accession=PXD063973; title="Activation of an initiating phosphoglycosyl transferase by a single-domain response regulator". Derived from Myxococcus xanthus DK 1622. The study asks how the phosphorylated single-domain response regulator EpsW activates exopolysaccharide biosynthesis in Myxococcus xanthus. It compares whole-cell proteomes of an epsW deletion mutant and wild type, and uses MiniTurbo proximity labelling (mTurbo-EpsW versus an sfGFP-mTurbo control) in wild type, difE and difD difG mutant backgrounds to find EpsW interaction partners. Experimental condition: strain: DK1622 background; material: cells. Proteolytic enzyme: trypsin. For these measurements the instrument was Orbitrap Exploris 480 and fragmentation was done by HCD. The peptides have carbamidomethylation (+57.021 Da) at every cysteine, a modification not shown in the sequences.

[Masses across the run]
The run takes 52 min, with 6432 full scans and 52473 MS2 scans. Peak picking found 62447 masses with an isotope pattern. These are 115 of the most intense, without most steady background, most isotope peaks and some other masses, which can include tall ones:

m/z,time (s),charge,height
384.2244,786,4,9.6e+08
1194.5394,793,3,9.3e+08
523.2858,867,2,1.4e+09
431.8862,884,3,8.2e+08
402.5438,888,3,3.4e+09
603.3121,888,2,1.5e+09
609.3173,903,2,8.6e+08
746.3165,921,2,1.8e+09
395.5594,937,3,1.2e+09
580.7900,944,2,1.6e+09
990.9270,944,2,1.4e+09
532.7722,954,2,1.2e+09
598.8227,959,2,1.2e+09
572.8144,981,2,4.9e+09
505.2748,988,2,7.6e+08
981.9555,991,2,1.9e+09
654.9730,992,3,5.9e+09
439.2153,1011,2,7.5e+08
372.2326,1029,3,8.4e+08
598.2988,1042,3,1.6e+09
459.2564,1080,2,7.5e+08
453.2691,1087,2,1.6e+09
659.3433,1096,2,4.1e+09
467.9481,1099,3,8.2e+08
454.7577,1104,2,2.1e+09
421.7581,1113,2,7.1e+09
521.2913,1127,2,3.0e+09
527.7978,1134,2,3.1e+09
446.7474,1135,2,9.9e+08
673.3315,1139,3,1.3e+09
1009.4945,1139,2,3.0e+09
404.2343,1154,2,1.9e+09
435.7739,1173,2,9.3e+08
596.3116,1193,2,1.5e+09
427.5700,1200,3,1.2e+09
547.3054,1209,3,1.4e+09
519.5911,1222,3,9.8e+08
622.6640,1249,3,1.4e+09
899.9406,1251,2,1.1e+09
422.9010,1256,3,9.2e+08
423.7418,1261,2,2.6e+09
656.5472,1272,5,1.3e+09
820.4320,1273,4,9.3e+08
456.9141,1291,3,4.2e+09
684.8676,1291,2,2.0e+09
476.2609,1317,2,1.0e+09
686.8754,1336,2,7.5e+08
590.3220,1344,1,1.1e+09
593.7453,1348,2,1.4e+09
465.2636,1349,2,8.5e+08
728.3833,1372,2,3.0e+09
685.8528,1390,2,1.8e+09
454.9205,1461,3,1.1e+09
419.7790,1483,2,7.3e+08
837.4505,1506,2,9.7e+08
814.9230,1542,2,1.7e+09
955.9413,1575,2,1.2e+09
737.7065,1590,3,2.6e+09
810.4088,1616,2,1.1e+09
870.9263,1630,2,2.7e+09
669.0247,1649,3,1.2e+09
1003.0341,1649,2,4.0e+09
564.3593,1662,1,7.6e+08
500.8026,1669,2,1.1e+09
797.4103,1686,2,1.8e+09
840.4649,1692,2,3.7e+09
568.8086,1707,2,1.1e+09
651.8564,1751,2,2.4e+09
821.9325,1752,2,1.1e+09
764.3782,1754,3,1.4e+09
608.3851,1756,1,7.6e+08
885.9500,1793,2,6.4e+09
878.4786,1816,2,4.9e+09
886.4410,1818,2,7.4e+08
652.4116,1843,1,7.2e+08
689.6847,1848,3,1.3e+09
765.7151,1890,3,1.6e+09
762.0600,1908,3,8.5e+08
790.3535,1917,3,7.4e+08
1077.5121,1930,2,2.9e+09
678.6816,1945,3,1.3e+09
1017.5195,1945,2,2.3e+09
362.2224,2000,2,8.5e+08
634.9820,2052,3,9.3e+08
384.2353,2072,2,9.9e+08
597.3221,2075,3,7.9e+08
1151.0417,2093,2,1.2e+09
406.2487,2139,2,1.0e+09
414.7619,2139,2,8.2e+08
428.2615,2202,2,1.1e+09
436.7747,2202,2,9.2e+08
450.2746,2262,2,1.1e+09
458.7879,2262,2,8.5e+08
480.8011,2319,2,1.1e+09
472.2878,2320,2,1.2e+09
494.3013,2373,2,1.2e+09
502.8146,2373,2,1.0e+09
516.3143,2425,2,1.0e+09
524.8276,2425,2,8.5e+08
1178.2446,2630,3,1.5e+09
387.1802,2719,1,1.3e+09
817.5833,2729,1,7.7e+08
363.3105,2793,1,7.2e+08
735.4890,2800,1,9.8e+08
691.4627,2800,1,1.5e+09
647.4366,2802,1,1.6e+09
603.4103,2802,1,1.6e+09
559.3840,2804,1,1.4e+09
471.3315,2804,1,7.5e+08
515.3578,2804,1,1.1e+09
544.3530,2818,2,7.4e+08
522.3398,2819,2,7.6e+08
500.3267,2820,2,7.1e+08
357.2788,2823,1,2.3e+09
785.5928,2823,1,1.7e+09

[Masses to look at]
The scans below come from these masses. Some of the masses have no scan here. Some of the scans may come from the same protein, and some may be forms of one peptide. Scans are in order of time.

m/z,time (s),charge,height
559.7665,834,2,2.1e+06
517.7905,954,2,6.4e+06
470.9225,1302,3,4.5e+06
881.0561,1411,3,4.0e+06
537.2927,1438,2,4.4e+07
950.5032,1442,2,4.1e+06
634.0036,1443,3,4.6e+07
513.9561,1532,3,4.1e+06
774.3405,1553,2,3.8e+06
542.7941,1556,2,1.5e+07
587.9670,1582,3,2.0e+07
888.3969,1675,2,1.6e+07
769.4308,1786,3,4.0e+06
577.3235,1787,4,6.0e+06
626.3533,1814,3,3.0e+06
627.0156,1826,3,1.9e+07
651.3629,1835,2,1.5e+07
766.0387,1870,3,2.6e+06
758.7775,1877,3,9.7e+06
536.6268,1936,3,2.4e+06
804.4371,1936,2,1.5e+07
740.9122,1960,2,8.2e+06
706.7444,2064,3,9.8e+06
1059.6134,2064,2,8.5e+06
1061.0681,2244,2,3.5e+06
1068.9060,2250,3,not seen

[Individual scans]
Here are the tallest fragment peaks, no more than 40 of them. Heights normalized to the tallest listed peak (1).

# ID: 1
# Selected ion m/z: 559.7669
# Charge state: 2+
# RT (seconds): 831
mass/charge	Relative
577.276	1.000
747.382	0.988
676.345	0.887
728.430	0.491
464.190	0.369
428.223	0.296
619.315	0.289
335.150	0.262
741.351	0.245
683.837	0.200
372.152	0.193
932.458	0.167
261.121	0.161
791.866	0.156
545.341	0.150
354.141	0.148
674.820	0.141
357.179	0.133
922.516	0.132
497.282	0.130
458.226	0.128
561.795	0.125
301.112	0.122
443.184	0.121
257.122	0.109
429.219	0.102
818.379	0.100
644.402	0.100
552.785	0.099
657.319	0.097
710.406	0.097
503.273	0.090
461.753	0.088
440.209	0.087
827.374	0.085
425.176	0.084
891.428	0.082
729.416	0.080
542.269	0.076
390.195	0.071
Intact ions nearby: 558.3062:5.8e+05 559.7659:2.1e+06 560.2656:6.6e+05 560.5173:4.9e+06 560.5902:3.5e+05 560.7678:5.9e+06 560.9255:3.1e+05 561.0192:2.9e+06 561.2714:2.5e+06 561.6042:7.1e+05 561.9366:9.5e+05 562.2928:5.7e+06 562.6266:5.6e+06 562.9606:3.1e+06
Shortlist: {"ADGQAVLECR": "secure, 99%"}
Assigned peaks: 335.150 [y2] | 464.190 [y3] | 577.276 [y4] | 676.345 [y5] | 747.382 [y6] | 932.458 [y8] | 372.152 [b4] | 443.184 [b5] | 429.219 [y7-H2O++] | 458.226 [y8-NH3++] | 354.141 [b4-H2O] | 425.176 [b5-H2O] | 257.122 [internal-GQA] | 301.112 [internal-DGQ]
Likely interfering peptide: DQLTQATDEDEAGHPKLNEK/4 at m/z 560.52, with 357.179 [b3] | 390.195 [y3] | 657.319 [b6] | 728.430 [y6] | 922.516 [y8]

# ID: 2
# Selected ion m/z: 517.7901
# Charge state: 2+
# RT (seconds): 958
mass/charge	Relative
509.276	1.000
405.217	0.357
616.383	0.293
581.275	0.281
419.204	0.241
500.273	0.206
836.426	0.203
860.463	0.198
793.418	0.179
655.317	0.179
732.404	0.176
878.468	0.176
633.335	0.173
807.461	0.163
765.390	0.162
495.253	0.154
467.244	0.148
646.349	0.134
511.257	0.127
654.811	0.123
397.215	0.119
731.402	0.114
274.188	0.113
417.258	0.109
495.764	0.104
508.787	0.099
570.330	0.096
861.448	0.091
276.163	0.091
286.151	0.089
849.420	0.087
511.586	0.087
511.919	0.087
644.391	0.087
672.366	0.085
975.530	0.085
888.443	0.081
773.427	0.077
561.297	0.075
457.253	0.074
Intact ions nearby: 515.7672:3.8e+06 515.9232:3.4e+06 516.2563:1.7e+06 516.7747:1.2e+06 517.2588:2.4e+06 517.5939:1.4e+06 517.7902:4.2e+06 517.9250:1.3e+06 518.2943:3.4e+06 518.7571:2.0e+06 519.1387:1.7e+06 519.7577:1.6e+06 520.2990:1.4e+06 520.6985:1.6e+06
Shortlist: {"RFDTLVQR": "secure, 99%"}
Assigned peaks: 616.383 [y5] | 731.402 [y6] | 878.468 [y7] | 419.204 [b3] | 633.335 [b5] | 732.404 [b6] | 860.463 [b7] | 286.151 [y2-NH3] | 861.448 [y7-NH3] | 508.787 [prec-H2O++] | 509.276 [prec-NH3++]

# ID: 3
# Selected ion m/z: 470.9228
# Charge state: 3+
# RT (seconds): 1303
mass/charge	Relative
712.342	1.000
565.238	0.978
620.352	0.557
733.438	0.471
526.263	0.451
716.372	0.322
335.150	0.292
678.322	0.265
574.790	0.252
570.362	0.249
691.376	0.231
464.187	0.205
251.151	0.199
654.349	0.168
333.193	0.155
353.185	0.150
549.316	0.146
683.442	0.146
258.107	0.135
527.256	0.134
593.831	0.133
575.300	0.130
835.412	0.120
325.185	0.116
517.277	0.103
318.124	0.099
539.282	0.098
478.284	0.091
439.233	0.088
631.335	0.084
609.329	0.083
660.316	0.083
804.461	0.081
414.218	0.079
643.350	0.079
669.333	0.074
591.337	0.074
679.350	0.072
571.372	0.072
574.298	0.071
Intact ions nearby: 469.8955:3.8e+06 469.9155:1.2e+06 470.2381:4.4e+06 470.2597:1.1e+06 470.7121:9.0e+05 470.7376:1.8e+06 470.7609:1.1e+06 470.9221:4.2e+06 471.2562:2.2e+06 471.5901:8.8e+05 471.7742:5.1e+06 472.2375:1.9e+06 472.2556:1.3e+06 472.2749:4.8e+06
Shortlist: {"GVIHAAALITECR": "secure, 99%"}
Assigned peaks: 335.150 [y2] | 464.187 [y3] | 565.238 [y4] | 678.322 [y5] | 478.284 [b5] | 549.316 [b6] | 620.352 [b7] | 733.438 [b8] | 318.124 [y2-NH3] | 660.316 [y5-H2O]

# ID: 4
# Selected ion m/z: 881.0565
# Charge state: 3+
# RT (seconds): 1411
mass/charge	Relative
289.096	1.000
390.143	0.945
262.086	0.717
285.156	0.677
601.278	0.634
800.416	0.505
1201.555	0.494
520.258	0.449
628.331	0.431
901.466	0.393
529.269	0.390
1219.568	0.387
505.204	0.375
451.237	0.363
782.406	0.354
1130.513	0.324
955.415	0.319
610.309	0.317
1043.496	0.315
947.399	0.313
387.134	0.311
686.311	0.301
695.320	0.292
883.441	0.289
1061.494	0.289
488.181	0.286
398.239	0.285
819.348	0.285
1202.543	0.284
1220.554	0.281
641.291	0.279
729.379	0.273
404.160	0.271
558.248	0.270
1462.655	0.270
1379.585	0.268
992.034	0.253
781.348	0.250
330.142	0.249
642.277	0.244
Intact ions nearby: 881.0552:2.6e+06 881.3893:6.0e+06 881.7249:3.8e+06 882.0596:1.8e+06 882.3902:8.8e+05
Shortlist: {"QGVLTETATCSACTVENSQVTCQP": "probable, 90%"}
Assigned peaks: 404.160 [y3] | 505.204 [y4] | 285.156 [b3] | 398.239 [b4] | 628.331 [b6] | 729.379 [b7] | 800.416 [b8] | 901.466 [b9] | 1061.494 [b10] | 1219.568 [b12] | 1379.585 [b13] | 387.134 [y3-NH3] | 488.181 [y4-NH3] | 782.406 [b8-H2O] | 1130.513 [b11-H2O] | 1201.555 [b12-H2O] | 1202.543 [b12-NH3] | 262.086 [internal-TC] | 289.096 [internal-CQ] | 330.142 [internal-NSQ] | 390.143 [internal-TCQ]

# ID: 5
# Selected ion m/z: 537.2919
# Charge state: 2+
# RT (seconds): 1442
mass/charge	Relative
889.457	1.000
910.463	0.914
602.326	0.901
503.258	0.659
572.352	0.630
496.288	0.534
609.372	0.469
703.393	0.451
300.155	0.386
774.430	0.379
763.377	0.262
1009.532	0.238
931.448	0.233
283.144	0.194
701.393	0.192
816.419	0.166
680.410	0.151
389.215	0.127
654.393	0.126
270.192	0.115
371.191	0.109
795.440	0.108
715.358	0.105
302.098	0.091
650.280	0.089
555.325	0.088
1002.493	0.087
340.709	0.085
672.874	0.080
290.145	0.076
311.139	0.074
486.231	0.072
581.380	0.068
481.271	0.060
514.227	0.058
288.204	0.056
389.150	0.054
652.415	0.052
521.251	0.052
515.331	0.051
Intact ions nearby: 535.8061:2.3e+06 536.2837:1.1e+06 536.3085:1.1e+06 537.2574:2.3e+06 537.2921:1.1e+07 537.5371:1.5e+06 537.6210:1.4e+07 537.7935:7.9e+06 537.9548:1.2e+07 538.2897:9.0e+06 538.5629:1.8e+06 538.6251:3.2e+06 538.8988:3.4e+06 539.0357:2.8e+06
Shortlist: {"ALDAMGQVLR": "secure, 99%"}
Assigned peaks: 288.204 [y2] | 515.331 [y4] | 572.352 [y5] | 703.393 [y6] | 774.430 [y7] | 889.457 [y8] | 300.155 [b3] | 371.191 [b4] | 270.192 [y2-H2O] | 555.325 [y5-NH3]

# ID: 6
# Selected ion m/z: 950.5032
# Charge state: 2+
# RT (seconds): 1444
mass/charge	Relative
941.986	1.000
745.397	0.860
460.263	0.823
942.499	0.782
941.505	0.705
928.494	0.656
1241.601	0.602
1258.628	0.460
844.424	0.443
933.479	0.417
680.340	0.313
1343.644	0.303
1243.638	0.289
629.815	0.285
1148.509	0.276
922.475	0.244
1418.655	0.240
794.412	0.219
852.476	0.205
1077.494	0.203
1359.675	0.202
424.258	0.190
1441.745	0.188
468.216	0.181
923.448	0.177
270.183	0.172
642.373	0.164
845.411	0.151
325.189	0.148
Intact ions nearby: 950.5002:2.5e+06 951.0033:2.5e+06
Shortlist: {"VIGATVTPMAVDVADRER": "probable, 90%"}
Assigned peaks: 460.263 [y3] | 745.397 [y6] | 1258.628 [y11] | 629.815 [y11++] | 1359.675 [y12] | 680.340 [y12++] | 844.424 [y16++] | 270.183 [b3] | 642.373 [b7] | 941.505 [b10] | 1241.601 [y11-NH3] | 424.258 [b5-H2O] | 852.476 [b9-H2O] | 941.986 [prec-NH3++]

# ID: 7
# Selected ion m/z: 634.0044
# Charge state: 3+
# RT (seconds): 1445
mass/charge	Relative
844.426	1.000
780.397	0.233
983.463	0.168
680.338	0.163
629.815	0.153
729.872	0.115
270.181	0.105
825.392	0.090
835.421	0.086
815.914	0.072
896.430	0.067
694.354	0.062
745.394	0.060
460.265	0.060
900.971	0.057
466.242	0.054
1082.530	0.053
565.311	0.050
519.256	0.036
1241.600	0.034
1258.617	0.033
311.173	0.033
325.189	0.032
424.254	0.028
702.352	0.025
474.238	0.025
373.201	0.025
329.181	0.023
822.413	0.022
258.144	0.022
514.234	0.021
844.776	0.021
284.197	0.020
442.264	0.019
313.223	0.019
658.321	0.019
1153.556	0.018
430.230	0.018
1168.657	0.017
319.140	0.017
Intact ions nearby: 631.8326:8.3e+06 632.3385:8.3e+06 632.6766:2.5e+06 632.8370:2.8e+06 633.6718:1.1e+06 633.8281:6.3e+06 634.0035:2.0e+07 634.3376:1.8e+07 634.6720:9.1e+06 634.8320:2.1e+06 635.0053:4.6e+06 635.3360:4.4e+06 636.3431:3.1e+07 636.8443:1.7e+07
The same neutral mass as scan 6, at another charge and at about the same time. The peaks in common include that scan's b3, y3, y6, y11, y11++, y12++ and y16++.
Shortlist: {"VIGATVTPMAVDVADRER": "secure, 99%"}
Assigned peaks: 460.265 [y3] | 745.394 [y6] | 373.201 [y6++] | 1258.617 [y11] | 629.815 [y11++] | 680.338 [y12++] | 729.872 [y13++] | 780.397 [y14++] | 815.914 [y15++] | 844.426 [y16++] | 900.971 [y17++] | 270.181 [b3] | 442.264 [b5] | 1241.600 [y11-NH3] | 835.421 [y16-H2O++] | 424.254 [b5-H2O] | 329.181 [internal-GATV] | 514.234 [internal-PMAVD]

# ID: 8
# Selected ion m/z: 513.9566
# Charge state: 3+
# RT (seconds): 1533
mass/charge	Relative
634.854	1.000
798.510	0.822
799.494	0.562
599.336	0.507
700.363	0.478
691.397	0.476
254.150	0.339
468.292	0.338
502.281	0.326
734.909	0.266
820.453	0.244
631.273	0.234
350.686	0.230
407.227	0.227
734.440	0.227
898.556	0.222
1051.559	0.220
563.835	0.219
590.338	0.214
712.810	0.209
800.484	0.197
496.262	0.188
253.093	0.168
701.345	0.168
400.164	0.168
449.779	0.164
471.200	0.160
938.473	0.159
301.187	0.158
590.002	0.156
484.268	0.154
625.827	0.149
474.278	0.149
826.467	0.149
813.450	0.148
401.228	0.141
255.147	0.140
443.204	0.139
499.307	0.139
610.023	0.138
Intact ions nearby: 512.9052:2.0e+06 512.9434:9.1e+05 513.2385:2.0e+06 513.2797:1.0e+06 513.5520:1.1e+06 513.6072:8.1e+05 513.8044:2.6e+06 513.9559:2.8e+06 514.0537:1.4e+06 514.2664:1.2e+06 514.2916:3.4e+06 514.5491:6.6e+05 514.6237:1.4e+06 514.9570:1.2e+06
Shortlist: {"ASLAFDHPTVVALAK": "probable, 90%"}
Assigned peaks: 798.510 [y8] | 468.292 [y9++] | 599.336 [y11++] | 634.854 [y12++] | 691.397 [y13++] | 734.909 [y14++] | 254.150 [b3-H2O] | 400.164 [internal-FDH] | 471.200 [internal-AFDH]

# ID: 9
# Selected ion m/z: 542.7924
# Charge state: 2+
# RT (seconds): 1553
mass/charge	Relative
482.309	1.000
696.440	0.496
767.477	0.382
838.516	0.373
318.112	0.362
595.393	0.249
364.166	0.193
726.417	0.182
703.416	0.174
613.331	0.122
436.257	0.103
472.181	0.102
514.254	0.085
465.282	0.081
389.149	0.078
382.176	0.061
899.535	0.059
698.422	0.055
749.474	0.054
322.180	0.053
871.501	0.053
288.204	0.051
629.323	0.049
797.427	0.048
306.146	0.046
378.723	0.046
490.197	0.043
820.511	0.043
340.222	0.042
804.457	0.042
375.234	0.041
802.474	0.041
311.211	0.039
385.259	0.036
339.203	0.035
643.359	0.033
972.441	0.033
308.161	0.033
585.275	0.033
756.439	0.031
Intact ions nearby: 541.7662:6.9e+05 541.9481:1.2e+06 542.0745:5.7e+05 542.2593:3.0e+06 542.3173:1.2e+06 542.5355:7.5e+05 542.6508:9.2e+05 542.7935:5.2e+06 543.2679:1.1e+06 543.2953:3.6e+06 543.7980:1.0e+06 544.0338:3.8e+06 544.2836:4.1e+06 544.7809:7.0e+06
Shortlist: {"DMAATLPPLR": "secure, 99%"}
Assigned peaks: 288.204 [y2] | 385.259 [y3] | 482.309 [y4] | 595.393 [y5] | 696.440 [y6] | 767.477 [y7] | 838.516 [y8] | 318.112 [b3] | 389.149 [b4] | 490.197 [b5] | 465.282 [y4-NH3] | 749.474 [y7-H2O] | 375.234 [y7-H2O++] | 820.511 [y8-H2O] | 585.275 [b6-H2O]

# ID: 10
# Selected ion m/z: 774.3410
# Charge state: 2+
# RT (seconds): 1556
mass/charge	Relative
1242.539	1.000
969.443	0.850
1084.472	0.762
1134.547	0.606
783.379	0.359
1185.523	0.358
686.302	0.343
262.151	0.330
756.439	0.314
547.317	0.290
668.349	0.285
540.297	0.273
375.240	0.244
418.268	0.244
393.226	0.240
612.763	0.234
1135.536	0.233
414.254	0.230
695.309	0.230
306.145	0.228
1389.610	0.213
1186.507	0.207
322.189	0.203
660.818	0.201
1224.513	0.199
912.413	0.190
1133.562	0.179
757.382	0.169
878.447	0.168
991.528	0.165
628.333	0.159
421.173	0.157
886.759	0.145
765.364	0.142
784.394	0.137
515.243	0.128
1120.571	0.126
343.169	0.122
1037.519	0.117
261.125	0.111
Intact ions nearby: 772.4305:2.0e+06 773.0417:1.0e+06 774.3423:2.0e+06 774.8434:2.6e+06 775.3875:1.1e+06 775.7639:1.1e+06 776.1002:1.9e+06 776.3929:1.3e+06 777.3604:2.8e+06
Shortlist: {"SAFGTDGEDQFAFR": "secure, 99%"}
Assigned peaks: 322.189 [y2] | 393.226 [y3] | 540.297 [y4] | 668.349 [y5] | 783.379 [y6] | 912.413 [y7] | 969.443 [y8] | 1084.472 [y9] | 1185.523 [y10] | 1242.539 [y11] | 1389.610 [y12] | 695.309 [y12++] | 306.145 [b3] | 765.364 [y6-H2O] | 612.763 [y11-H2O++] | 686.302 [y12-H2O++] | 421.173 [internal-FGTD]

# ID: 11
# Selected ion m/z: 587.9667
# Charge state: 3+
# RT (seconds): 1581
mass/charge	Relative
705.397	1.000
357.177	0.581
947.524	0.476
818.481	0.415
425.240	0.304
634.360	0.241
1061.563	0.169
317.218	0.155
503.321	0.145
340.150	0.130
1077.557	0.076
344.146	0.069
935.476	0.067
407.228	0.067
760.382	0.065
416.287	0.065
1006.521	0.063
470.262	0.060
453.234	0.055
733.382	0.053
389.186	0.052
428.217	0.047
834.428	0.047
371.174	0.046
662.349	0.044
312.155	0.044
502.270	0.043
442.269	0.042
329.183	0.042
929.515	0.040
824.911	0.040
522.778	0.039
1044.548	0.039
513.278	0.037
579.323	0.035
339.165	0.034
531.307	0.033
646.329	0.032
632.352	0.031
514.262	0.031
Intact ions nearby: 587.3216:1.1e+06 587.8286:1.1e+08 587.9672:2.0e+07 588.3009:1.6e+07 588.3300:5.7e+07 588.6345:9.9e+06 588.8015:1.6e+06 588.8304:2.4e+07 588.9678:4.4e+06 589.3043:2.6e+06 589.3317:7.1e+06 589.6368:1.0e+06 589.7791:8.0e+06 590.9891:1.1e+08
Shortlist: {"LEDLDVAATTAMMRPK": "probable, 90%"}
Assigned peaks: 531.307 [y4] | 662.349 [y5] | 733.382 [y6] | 834.428 [y7] | 935.476 [y8] | 1006.521 [y9] | 1077.557 [y10] | 646.329 [y12++] | 760.382 [y14++] | 824.911 [y15++] | 340.150 [b3-H2O] | 453.234 [b4-H2O]
Likely interfering peptide: LNEIAMSVIGK/2 at m/z 587.83, with 317.218 [y3] | 357.177 [b3] | 416.287 [y4] | 470.262 [b4] | 503.321 [y5] | 634.360 [y6] | 705.397 [y7] | 818.481 [y8] | 947.524 [y9] | 1061.563 [y10]

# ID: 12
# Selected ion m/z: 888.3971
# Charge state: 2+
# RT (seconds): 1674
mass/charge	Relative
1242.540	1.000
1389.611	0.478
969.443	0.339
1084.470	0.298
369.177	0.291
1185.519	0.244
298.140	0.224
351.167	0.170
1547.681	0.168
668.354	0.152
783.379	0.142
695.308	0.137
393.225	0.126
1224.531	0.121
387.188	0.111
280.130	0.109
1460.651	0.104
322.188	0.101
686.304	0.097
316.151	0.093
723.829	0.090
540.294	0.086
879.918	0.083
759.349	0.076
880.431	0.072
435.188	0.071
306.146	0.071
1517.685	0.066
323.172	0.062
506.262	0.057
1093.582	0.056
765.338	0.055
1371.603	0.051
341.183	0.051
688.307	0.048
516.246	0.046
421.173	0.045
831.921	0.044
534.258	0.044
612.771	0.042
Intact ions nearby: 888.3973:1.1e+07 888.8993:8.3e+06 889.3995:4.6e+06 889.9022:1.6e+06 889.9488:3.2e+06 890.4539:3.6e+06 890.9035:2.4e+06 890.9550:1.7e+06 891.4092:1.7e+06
Relative to scan 10, the neutral mass is about 228.11 Da heavier. Recurring here: that scan's y5, y6, y8, y9, y10, y11, y12 and y12++. Shifted by that mass: that scan's b3 to 534.258 (b5 here).
Shortlist: {"EVSAFGTDGEDQFAFR": "secure, 99%"}
Assigned peaks: 322.188 [y2] | 393.225 [y3] | 540.294 [y4] | 668.354 [y5] | 783.379 [y6] | 969.443 [y8] | 1084.470 [y9] | 1185.519 [y10] | 1242.540 [y11] | 1389.611 [y12] | 695.308 [y12++] | 1460.651 [y13] | 1547.681 [y14] | 316.151 [b3] | 387.188 [b4] | 534.258 [b5] | 1224.531 [y11-H2O] | 612.771 [y11-H2O++] | 1371.603 [y12-H2O] | 686.304 [y12-H2O++] | 765.338 [y14-H2O++] | 298.140 [b3-H2O] | 369.177 [b4-H2O] | 516.246 [b5-H2O] | 506.262 [a5] | 306.146 [internal-SAF] | 421.173 [internal-FGTD]

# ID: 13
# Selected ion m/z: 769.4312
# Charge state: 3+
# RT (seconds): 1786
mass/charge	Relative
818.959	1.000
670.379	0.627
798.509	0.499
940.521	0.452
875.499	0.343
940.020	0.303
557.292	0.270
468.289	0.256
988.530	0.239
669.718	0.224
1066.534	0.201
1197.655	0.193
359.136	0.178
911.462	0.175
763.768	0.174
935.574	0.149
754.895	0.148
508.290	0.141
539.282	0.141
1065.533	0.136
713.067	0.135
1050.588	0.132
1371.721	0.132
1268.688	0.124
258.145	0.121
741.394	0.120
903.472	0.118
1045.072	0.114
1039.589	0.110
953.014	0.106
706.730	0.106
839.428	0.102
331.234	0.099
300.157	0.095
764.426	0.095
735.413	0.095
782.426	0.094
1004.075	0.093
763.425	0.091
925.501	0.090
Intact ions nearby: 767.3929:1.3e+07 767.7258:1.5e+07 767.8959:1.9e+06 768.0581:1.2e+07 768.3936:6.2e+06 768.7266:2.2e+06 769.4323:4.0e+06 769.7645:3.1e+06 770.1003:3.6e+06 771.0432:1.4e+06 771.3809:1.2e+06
Shortlist: {"GLEKELPASLAFDHPTVVALAK": "secure, 99%"}
Assigned peaks: 331.234 [y3] | 798.509 [y8] | 935.574 [y9] | 468.289 [y9++] | 1050.588 [y10] | 1197.655 [y11] | 1268.688 [y12] | 818.959 [y16++] | 875.499 [y17++] | 940.020 [y18++] | 1004.075 [y19++] | 669.718 [y19+++] | 300.157 [b3] | 557.292 [b5] | 670.379 [b6] | 925.501 [b9] | 1371.721 [b13] | 754.895 [b14++] | 903.472 [b17++] | 953.014 [b18++] | 988.530 [b19++] | 1045.072 [b20++] | 539.282 [b5-H2O] | 763.425 [prec-H2O+++] | 763.768 [prec-NH3+++] | 258.145 [internal-EK] | 940.521 [y18++ iso1]

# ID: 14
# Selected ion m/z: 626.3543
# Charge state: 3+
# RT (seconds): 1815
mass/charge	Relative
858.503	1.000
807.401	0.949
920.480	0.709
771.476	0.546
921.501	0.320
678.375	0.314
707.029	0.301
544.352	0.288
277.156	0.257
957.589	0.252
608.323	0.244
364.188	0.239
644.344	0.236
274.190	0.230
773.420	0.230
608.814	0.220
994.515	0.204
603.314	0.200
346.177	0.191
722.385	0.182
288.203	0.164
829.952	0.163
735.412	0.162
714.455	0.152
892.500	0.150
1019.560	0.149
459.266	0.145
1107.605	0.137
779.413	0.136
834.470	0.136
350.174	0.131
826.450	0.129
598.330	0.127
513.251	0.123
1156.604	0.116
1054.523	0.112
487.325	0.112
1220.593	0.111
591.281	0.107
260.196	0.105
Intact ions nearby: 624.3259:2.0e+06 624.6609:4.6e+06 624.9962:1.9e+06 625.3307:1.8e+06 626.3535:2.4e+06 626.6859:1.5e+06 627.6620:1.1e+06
Shortlist: {"LRSDATYLVSGGLGGLGLK": "secure, 99%"}
Assigned peaks: 260.196 [y2] | 487.325 [y5] | 544.352 [y6] | 714.455 [y8] | 771.476 [y9] | 858.503 [y10] | 957.589 [y11] | 644.344 [b6] | 807.401 [b7] | 920.480 [b8] | 1019.560 [b9] | 779.413 [a7] | 277.156 [internal-YL]

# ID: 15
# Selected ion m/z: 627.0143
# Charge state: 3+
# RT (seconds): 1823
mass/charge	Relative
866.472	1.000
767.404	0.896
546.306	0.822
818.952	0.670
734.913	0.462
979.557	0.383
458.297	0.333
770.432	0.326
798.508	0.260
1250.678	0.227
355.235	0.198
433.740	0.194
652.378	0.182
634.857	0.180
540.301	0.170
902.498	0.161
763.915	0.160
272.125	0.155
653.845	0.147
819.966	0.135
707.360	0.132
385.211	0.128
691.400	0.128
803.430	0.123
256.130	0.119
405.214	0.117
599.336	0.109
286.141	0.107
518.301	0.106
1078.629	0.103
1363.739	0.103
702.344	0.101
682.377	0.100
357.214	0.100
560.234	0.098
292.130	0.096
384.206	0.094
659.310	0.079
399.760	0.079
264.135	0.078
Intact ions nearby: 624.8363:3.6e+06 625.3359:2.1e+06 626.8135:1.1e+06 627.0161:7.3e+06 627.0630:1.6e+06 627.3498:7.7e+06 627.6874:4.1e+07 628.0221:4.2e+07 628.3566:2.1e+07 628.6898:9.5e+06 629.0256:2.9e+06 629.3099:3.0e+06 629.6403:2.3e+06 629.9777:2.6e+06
Relative to scan 8, the neutral mass is about 339.17 Da heavier. Shared peaks include that scan's y8, y11++, y12++, y13++ and y14++.
Shortlist: {"ELPASLAFDHPTVVALAK": "probable, 90%"}
Assigned peaks: 798.508 [y8] | 399.760 [y8++] | 599.336 [y11++] | 634.857 [y12++] | 691.400 [y13++] | 734.913 [y14++] | 770.432 [y15++] | 818.952 [y16++] | 546.306 [y16+++] | 682.377 [b7] | 1250.678 [y12-H2O] | 256.130 [internal-PAS] | 355.235 [internal-VALA]

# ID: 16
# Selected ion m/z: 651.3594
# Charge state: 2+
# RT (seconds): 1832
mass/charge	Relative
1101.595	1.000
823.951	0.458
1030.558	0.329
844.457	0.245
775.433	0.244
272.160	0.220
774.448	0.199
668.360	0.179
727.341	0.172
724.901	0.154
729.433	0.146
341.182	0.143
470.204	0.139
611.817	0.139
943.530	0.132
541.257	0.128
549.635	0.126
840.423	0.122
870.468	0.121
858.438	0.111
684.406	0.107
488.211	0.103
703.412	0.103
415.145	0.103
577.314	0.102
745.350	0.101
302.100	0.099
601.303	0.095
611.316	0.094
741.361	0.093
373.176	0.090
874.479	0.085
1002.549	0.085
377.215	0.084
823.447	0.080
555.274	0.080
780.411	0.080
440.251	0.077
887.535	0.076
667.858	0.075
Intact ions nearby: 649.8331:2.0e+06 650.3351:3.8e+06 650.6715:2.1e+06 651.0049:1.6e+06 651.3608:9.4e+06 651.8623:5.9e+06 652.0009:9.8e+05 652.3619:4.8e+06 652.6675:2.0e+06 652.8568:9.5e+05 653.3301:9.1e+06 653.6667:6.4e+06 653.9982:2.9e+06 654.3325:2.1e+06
Shortlist: {"TVASVDWSVLKP": "probable, 90%"}
Assigned peaks: 729.433 [y6] | 844.457 [y7] | 943.530 [y8] | 1030.558 [y9] | 1101.595 [y10] | 272.160 [b3] | 341.182 [b4-H2O] | 440.251 [b5-H2O] | 555.274 [b6-H2O] | 741.361 [b7-H2O] | 488.211 [internal-SVDW]

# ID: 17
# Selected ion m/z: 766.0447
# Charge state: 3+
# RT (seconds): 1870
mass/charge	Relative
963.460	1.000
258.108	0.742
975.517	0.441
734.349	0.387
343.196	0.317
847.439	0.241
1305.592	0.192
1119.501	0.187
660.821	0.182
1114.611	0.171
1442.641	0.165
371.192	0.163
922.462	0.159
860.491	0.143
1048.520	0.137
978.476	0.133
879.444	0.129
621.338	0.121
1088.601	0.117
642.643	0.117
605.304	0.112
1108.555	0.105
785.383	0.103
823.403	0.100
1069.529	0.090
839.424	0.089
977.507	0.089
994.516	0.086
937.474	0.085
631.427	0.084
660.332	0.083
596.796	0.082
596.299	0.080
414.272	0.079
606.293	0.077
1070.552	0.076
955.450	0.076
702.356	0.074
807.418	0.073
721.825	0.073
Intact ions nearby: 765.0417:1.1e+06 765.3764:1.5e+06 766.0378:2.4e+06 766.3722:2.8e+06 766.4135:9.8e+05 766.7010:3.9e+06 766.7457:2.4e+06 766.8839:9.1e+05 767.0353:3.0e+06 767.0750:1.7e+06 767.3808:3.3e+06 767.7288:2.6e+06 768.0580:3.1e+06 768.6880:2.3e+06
Shortlist: {"AEGLPATTIHWGTWDEIGGER": "probable, 90%"}
Assigned peaks: 660.332 [y6] | 1119.501 [y10] | 1305.592 [y11] | 1442.641 [y12] | 721.825 [y12++] | 963.460 [y17++] | 1048.520 [y19++] | 258.108 [b3] | 371.192 [b4] | 343.196 [a4] | 621.338 [internal-PATTIH]
Likely interfering peptide: LAGGFQQYAQGQAMLGAAEGMAK/3 at m/z 766.71, with 606.293 [y6] | 702.356 [b7] | 734.349 [y8] | 847.439 [y9] | 978.476 [y10]

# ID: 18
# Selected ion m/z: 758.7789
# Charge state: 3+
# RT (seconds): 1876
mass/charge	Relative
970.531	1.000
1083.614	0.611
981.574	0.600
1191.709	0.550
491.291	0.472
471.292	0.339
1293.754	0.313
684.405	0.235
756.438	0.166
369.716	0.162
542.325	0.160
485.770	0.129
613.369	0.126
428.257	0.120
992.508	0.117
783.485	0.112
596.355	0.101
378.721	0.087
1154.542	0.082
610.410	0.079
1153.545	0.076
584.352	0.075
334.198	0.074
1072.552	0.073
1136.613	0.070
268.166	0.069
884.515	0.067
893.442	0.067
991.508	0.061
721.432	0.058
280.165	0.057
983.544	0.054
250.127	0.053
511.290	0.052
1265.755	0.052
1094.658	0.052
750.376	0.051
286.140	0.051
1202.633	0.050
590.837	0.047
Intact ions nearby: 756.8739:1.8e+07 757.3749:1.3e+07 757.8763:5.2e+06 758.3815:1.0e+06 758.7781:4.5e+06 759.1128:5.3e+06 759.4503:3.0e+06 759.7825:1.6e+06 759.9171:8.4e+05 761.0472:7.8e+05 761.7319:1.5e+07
Shortlist: {"RLAGSVTAVDIPLPTVAAAPVQK": "secure, 99%"}
Assigned peaks: 471.292 [y4] | 542.325 [y5] | 613.369 [y6] | 684.405 [y7] | 884.515 [y9] | 981.574 [y10] | 491.291 [y10++] | 1094.658 [y11] | 1191.709 [y12] | 596.355 [y12++] | 584.352 [b6] | 756.438 [b8] | 378.721 [b8++] | 428.257 [b9++] | 970.531 [b10] | 485.770 [b10++] | 1083.614 [b11] | 590.837 [b12++] | 1293.754 [b13] | 334.198 [b7-H2O++] | 369.716 [b8-H2O++] | 1265.755 [a13] | 268.166 [internal-APV] | 286.140 [internal-AVD] | 511.290 [internal-PTVAAA]

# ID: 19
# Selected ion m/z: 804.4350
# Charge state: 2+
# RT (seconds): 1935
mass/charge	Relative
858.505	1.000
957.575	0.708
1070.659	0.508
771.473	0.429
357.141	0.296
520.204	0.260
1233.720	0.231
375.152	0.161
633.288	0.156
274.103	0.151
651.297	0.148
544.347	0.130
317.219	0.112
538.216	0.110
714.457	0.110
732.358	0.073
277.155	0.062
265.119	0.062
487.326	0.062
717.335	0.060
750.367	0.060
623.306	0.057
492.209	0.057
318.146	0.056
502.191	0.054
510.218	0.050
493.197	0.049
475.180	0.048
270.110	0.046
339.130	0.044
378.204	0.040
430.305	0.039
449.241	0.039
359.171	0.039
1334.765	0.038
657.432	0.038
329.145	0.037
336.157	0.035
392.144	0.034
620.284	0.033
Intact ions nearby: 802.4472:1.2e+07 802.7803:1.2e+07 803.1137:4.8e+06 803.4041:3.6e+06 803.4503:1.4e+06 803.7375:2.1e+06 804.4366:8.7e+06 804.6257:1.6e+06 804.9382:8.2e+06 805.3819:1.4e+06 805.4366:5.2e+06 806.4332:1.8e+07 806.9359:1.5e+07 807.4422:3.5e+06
Against scan 14, this peptide measures about 269.19 Da lighter. Shared peaks include scan 14's y5, y6, y8, y9, y10 and y11. Moved by the same mass: scan 14's b6 to 375.152 (b4 here), b7 to 538.216 (b5 here), b8 to 651.297 (b6 here), b9 to 750.367 (b7 here).
Shortlist: {"SDATYLVSGGLGGLGLK": "secure, 99%"}
Assigned peaks: 317.219 [y3] | 430.305 [y4] | 487.326 [y5] | 544.347 [y6] | 657.432 [y7] | 714.457 [y8] | 771.473 [y9] | 858.505 [y10] | 957.575 [y11] | 1070.659 [y12] | 1233.720 [y13] | 1334.765 [y14] | 274.103 [b3] | 375.152 [b4] | 538.216 [b5] | 651.297 [b6] | 750.367 [b7] | 357.141 [b4-H2O] | 520.204 [b5-H2O] | 633.288 [b6-H2O] | 732.358 [b7-H2O] | 510.218 [a5] | 623.306 [a6] | 265.119 [internal-TY] | 277.155 [internal-YL] | 318.146 [internal-ATY-H2O] | 336.157 [internal-ATY] | 378.204 [internal-TYL] | 449.241 [internal-ATYL]

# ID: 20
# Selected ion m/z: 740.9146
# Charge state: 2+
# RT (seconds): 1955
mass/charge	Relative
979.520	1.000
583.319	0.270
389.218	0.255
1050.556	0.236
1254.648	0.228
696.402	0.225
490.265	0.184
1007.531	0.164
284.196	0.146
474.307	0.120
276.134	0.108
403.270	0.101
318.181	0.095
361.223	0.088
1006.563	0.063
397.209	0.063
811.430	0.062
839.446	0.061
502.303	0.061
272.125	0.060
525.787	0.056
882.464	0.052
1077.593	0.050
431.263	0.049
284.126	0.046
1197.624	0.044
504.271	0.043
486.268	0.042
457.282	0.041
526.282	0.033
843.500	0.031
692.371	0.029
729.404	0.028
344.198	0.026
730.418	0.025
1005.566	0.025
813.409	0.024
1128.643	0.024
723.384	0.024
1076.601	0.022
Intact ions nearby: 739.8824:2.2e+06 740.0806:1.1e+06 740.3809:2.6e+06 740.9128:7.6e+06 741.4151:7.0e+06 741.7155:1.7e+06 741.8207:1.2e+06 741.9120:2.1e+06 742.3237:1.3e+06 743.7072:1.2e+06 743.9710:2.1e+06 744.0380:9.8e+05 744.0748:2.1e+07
Shortlist: {"ILGFAPADLPPVDR": "secure, 99%"}
Assigned peaks: 389.218 [y3] | 486.268 [y4] | 583.319 [y5] | 696.402 [y6] | 811.430 [y7] | 882.464 [y8] | 979.520 [y9] | 490.265 [y9++] | 1050.556 [y10] | 525.787 [y10++] | 1197.624 [y11] | 1254.648 [y12] | 284.196 [b3] | 431.263 [b4] | 502.303 [b5] | 397.209 [y7-H2O++] | 403.270 [a4] | 474.307 [a5] | 276.134 [internal-GFA] | 284.126 [internal-PAD] | 318.181 [internal-LGF]

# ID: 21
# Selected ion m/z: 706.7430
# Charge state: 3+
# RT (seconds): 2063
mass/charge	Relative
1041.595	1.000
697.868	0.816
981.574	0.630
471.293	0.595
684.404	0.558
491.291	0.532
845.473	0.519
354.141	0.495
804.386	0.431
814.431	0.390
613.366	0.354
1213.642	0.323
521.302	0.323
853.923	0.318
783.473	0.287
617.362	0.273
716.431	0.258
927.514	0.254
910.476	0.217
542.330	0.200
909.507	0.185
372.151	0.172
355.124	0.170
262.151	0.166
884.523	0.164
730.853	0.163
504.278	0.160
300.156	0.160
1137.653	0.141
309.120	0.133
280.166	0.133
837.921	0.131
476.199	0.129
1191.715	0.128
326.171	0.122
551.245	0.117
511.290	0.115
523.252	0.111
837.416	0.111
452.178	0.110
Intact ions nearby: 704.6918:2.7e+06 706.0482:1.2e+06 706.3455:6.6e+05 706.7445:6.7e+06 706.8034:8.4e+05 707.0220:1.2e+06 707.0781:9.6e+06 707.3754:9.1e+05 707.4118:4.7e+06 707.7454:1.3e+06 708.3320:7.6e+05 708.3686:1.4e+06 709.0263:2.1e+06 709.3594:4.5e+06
Relative to scan 18, the neutral mass is about 156.11 Da lighter. The peaks in common include scan 18's y4, y5, y6, y7, y9, y10, y10++ and y12. Shifted by that mass: scan 18's b10 to 814.431 (b9 here), b11 to 927.514 (b10 here), b13 to 1137.653 (b12 here).
Shortlist: {"LAGSVTAVDIPLPTVAAAPVQK": "probable, 90%"}
Assigned peaks: 471.293 [y4] | 542.330 [y5] | 613.366 [y6] | 684.404 [y7] | 783.473 [y8] | 884.523 [y9] | 981.574 [y10] | 491.291 [y10++] | 1191.715 [y12] | 814.431 [b9] | 927.514 [b10] | 1137.653 [b12] | 511.290 [b6-H2O] | 909.507 [b10-H2O] | 326.171 [internal-DIP]

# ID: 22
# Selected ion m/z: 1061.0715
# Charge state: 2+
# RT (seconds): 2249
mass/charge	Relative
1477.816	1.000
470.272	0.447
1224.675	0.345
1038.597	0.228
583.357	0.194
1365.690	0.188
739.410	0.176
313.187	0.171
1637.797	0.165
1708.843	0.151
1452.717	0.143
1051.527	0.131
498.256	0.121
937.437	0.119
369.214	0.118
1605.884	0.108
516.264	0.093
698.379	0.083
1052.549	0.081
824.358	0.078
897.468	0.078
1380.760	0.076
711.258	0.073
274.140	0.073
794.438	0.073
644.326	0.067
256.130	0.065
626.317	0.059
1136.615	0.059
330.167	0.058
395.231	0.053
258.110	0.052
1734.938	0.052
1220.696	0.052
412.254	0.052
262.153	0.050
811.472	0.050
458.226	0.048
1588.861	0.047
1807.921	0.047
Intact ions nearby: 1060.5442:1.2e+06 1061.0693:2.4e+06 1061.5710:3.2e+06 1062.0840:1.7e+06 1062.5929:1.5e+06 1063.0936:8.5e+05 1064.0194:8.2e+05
Shortlist: {"SVSLEQPGVWGGLIDLPPTR": "secure, 99%"}
Assigned peaks: 470.272 [y4] | 583.357 [y5] | 698.379 [y6] | 811.472 [y7] | 1038.597 [y10] | 1224.675 [y11] | 1380.760 [y13] | 1477.816 [y14] | 739.410 [y14++] | 1605.884 [y15] | 274.140 [b3] | 516.264 [b5] | 644.326 [b6] | 897.468 [b9] | 794.438 [y7-NH3] | 1588.861 [y15-NH3] | 256.130 [b3-H2O] | 369.214 [b4-H2O] | 498.256 [b5-H2O] | 626.317 [b6-H2O] | 1052.549 [prec-NH3++] | 258.110 [internal-EQ] | 330.167 [internal-SLE] | 458.226 [internal-SLEQ]
Likely interfering peptide: QALVAGQSPFAIILSCSDSR/2 at m/z 1060.54, with 262.153 [y2] | 313.187 [b3] | 412.254 [b4] | 824.358 [y7] | 937.437 [y8] | 1365.690 [y12] | 1452.717 [y13] | 1637.797 [y15] | 1708.843 [y16]

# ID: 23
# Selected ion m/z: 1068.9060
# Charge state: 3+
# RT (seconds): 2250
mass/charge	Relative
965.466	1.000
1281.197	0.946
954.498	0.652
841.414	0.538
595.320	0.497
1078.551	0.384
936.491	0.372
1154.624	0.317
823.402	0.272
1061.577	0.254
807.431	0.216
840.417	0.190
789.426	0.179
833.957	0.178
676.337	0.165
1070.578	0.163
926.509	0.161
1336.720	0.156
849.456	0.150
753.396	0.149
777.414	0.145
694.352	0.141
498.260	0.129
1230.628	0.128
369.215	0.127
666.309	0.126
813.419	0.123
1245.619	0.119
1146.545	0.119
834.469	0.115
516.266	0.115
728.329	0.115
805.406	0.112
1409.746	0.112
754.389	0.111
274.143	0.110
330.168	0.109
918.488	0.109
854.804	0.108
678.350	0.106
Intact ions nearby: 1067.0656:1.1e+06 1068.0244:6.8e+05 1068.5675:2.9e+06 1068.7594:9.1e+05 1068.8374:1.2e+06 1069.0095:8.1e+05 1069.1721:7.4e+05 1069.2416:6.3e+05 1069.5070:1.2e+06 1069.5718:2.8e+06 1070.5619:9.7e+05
Compared with scan 22, this peptide measures about 1083.57 Da heavier. Shared peaks include scan 22's b3 and b5. Shifted by that mass, divided by the ion's charge: scan 22's y14++ to 1281.197 (y24++ here).
Shortlist: {"SVSLEQPGVWGGLIDLPPTRSPDEVTSVLR": "probable, 90%"}
Assigned peaks: 918.488 [y8] | 777.414 [y14++] | 833.957 [y15++] | 1061.577 [y20++] | 1154.624 [y21++] | 1281.197 [y24++] | 1409.746 [y26++] | 274.143 [b3] | 516.266 [b5] | 1336.720 [y25-NH3++] | 369.215 [b4-H2O] | 498.260 [b5-H2O] | 330.168 [internal-SLE]

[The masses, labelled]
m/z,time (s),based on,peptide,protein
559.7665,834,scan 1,ADGQAVLECR,Lipoprotein (Q1D7A0)
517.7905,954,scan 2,RFDTLVQR,Polyketide synthase type I (Q1D3S6)
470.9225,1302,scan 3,GVIHAAALITECR,Polyketide synthase type I (Q1D3S6)
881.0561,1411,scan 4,QGVLTETATCSACTVENSQVTCQP,Lipoprotein (Q1D7A0)
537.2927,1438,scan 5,ALDAMGQVLR,Polyketide synthase type I (Q1D3S6)
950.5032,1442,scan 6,VIGATVTPMAVDVADRER,Polyketide synthase type I (Q1D3S6)
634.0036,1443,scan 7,VIGATVTPMAVDVADRER,Polyketide synthase type I (Q1D3S6)
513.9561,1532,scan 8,ASLAFDHPTVVALAK,Polyketide synthase type I (Q1D3S6)
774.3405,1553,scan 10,SAFGTDGEDQFAFR,Polyketide synthase type I (Q1D3S6)
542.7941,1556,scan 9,DMAATLPPLR,Polyketide synthase type I (Q1D3S6)
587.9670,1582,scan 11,LEDLDVAATTAMMRPK,Polyketide synthase type I (Q1D3S6)
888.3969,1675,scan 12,EVSAFGTDGEDQFAFR,Polyketide synthase type I (Q1D3S6)
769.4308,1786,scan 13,GLEKELPASLAFDHPTVVALAK,Polyketide synthase type I (Q1D3S6)
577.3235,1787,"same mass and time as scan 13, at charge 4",GLEKELPASLAFDHPTVVALAK,Polyketide synthase type I (Q1D3S6)
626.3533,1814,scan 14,LRSDATYLVSGGLGGLGLK,Polyketide synthase type I (Q1D3S6)
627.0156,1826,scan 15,ELPASLAFDHPTVVALAK,Polyketide synthase type I (Q1D3S6)
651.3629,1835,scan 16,TVASVDWSVLKP,Polyketide synthase type I (Q1D3S6)
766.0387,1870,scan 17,AEGLPATTIHWGTWDEIGGER,Polyketide synthase type I (Q1D3S6)
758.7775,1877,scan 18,RLAGSVTAVDIPLPTVAAAPVQK,Polyketide synthase type I (Q1D3S6)
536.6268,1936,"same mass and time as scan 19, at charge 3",SDATYLVSGGLGGLGLK,Polyketide synthase type I (Q1D3S6)
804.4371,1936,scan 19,SDATYLVSGGLGGLGLK,Polyketide synthase type I (Q1D3S6)
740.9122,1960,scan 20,ILGFAPADLPPVDR,Polyketide synthase type I (Q1D3S6)
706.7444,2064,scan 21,LAGSVTAVDIPLPTVAAAPVQK,Polyketide synthase type I (Q1D3S6)
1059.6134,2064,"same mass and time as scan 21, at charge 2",LAGSVTAVDIPLPTVAAAPVQK,Polyketide synthase type I (Q1D3S6)
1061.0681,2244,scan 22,SVSLEQPGVWGGLIDLPPTR,Polyketide synthase type I (Q1D3S6)
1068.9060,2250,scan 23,SVSLEQPGVWGGLIDLPPTRSPDEVTSVLR,Polyketide synthase type I (Q1D3S6)

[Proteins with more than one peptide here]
- Scans 1 and 4: 2 peptides of Lipoprotein (MXAN_3274, Q1D7A0). These scans cover residues 94-127 of its 127 residues.
- Scans 2, 3, 5, 6, 7, 8, 9, 10, 11, 12, 13, 14, 15, 16, 17, 18, 19, 20, 21, 22 and 23: 20 peptides of Polyketide synthase type I (MXAN_4529, Q1D3S6). These scans cover residues 1381-1426, 1449-1467, 1508-1525, 1532-1570, 1623-1643, 1663-1672, 1679-1690, 1733-1740, 1748-1761 and 1783-1827 of its 1862 residues.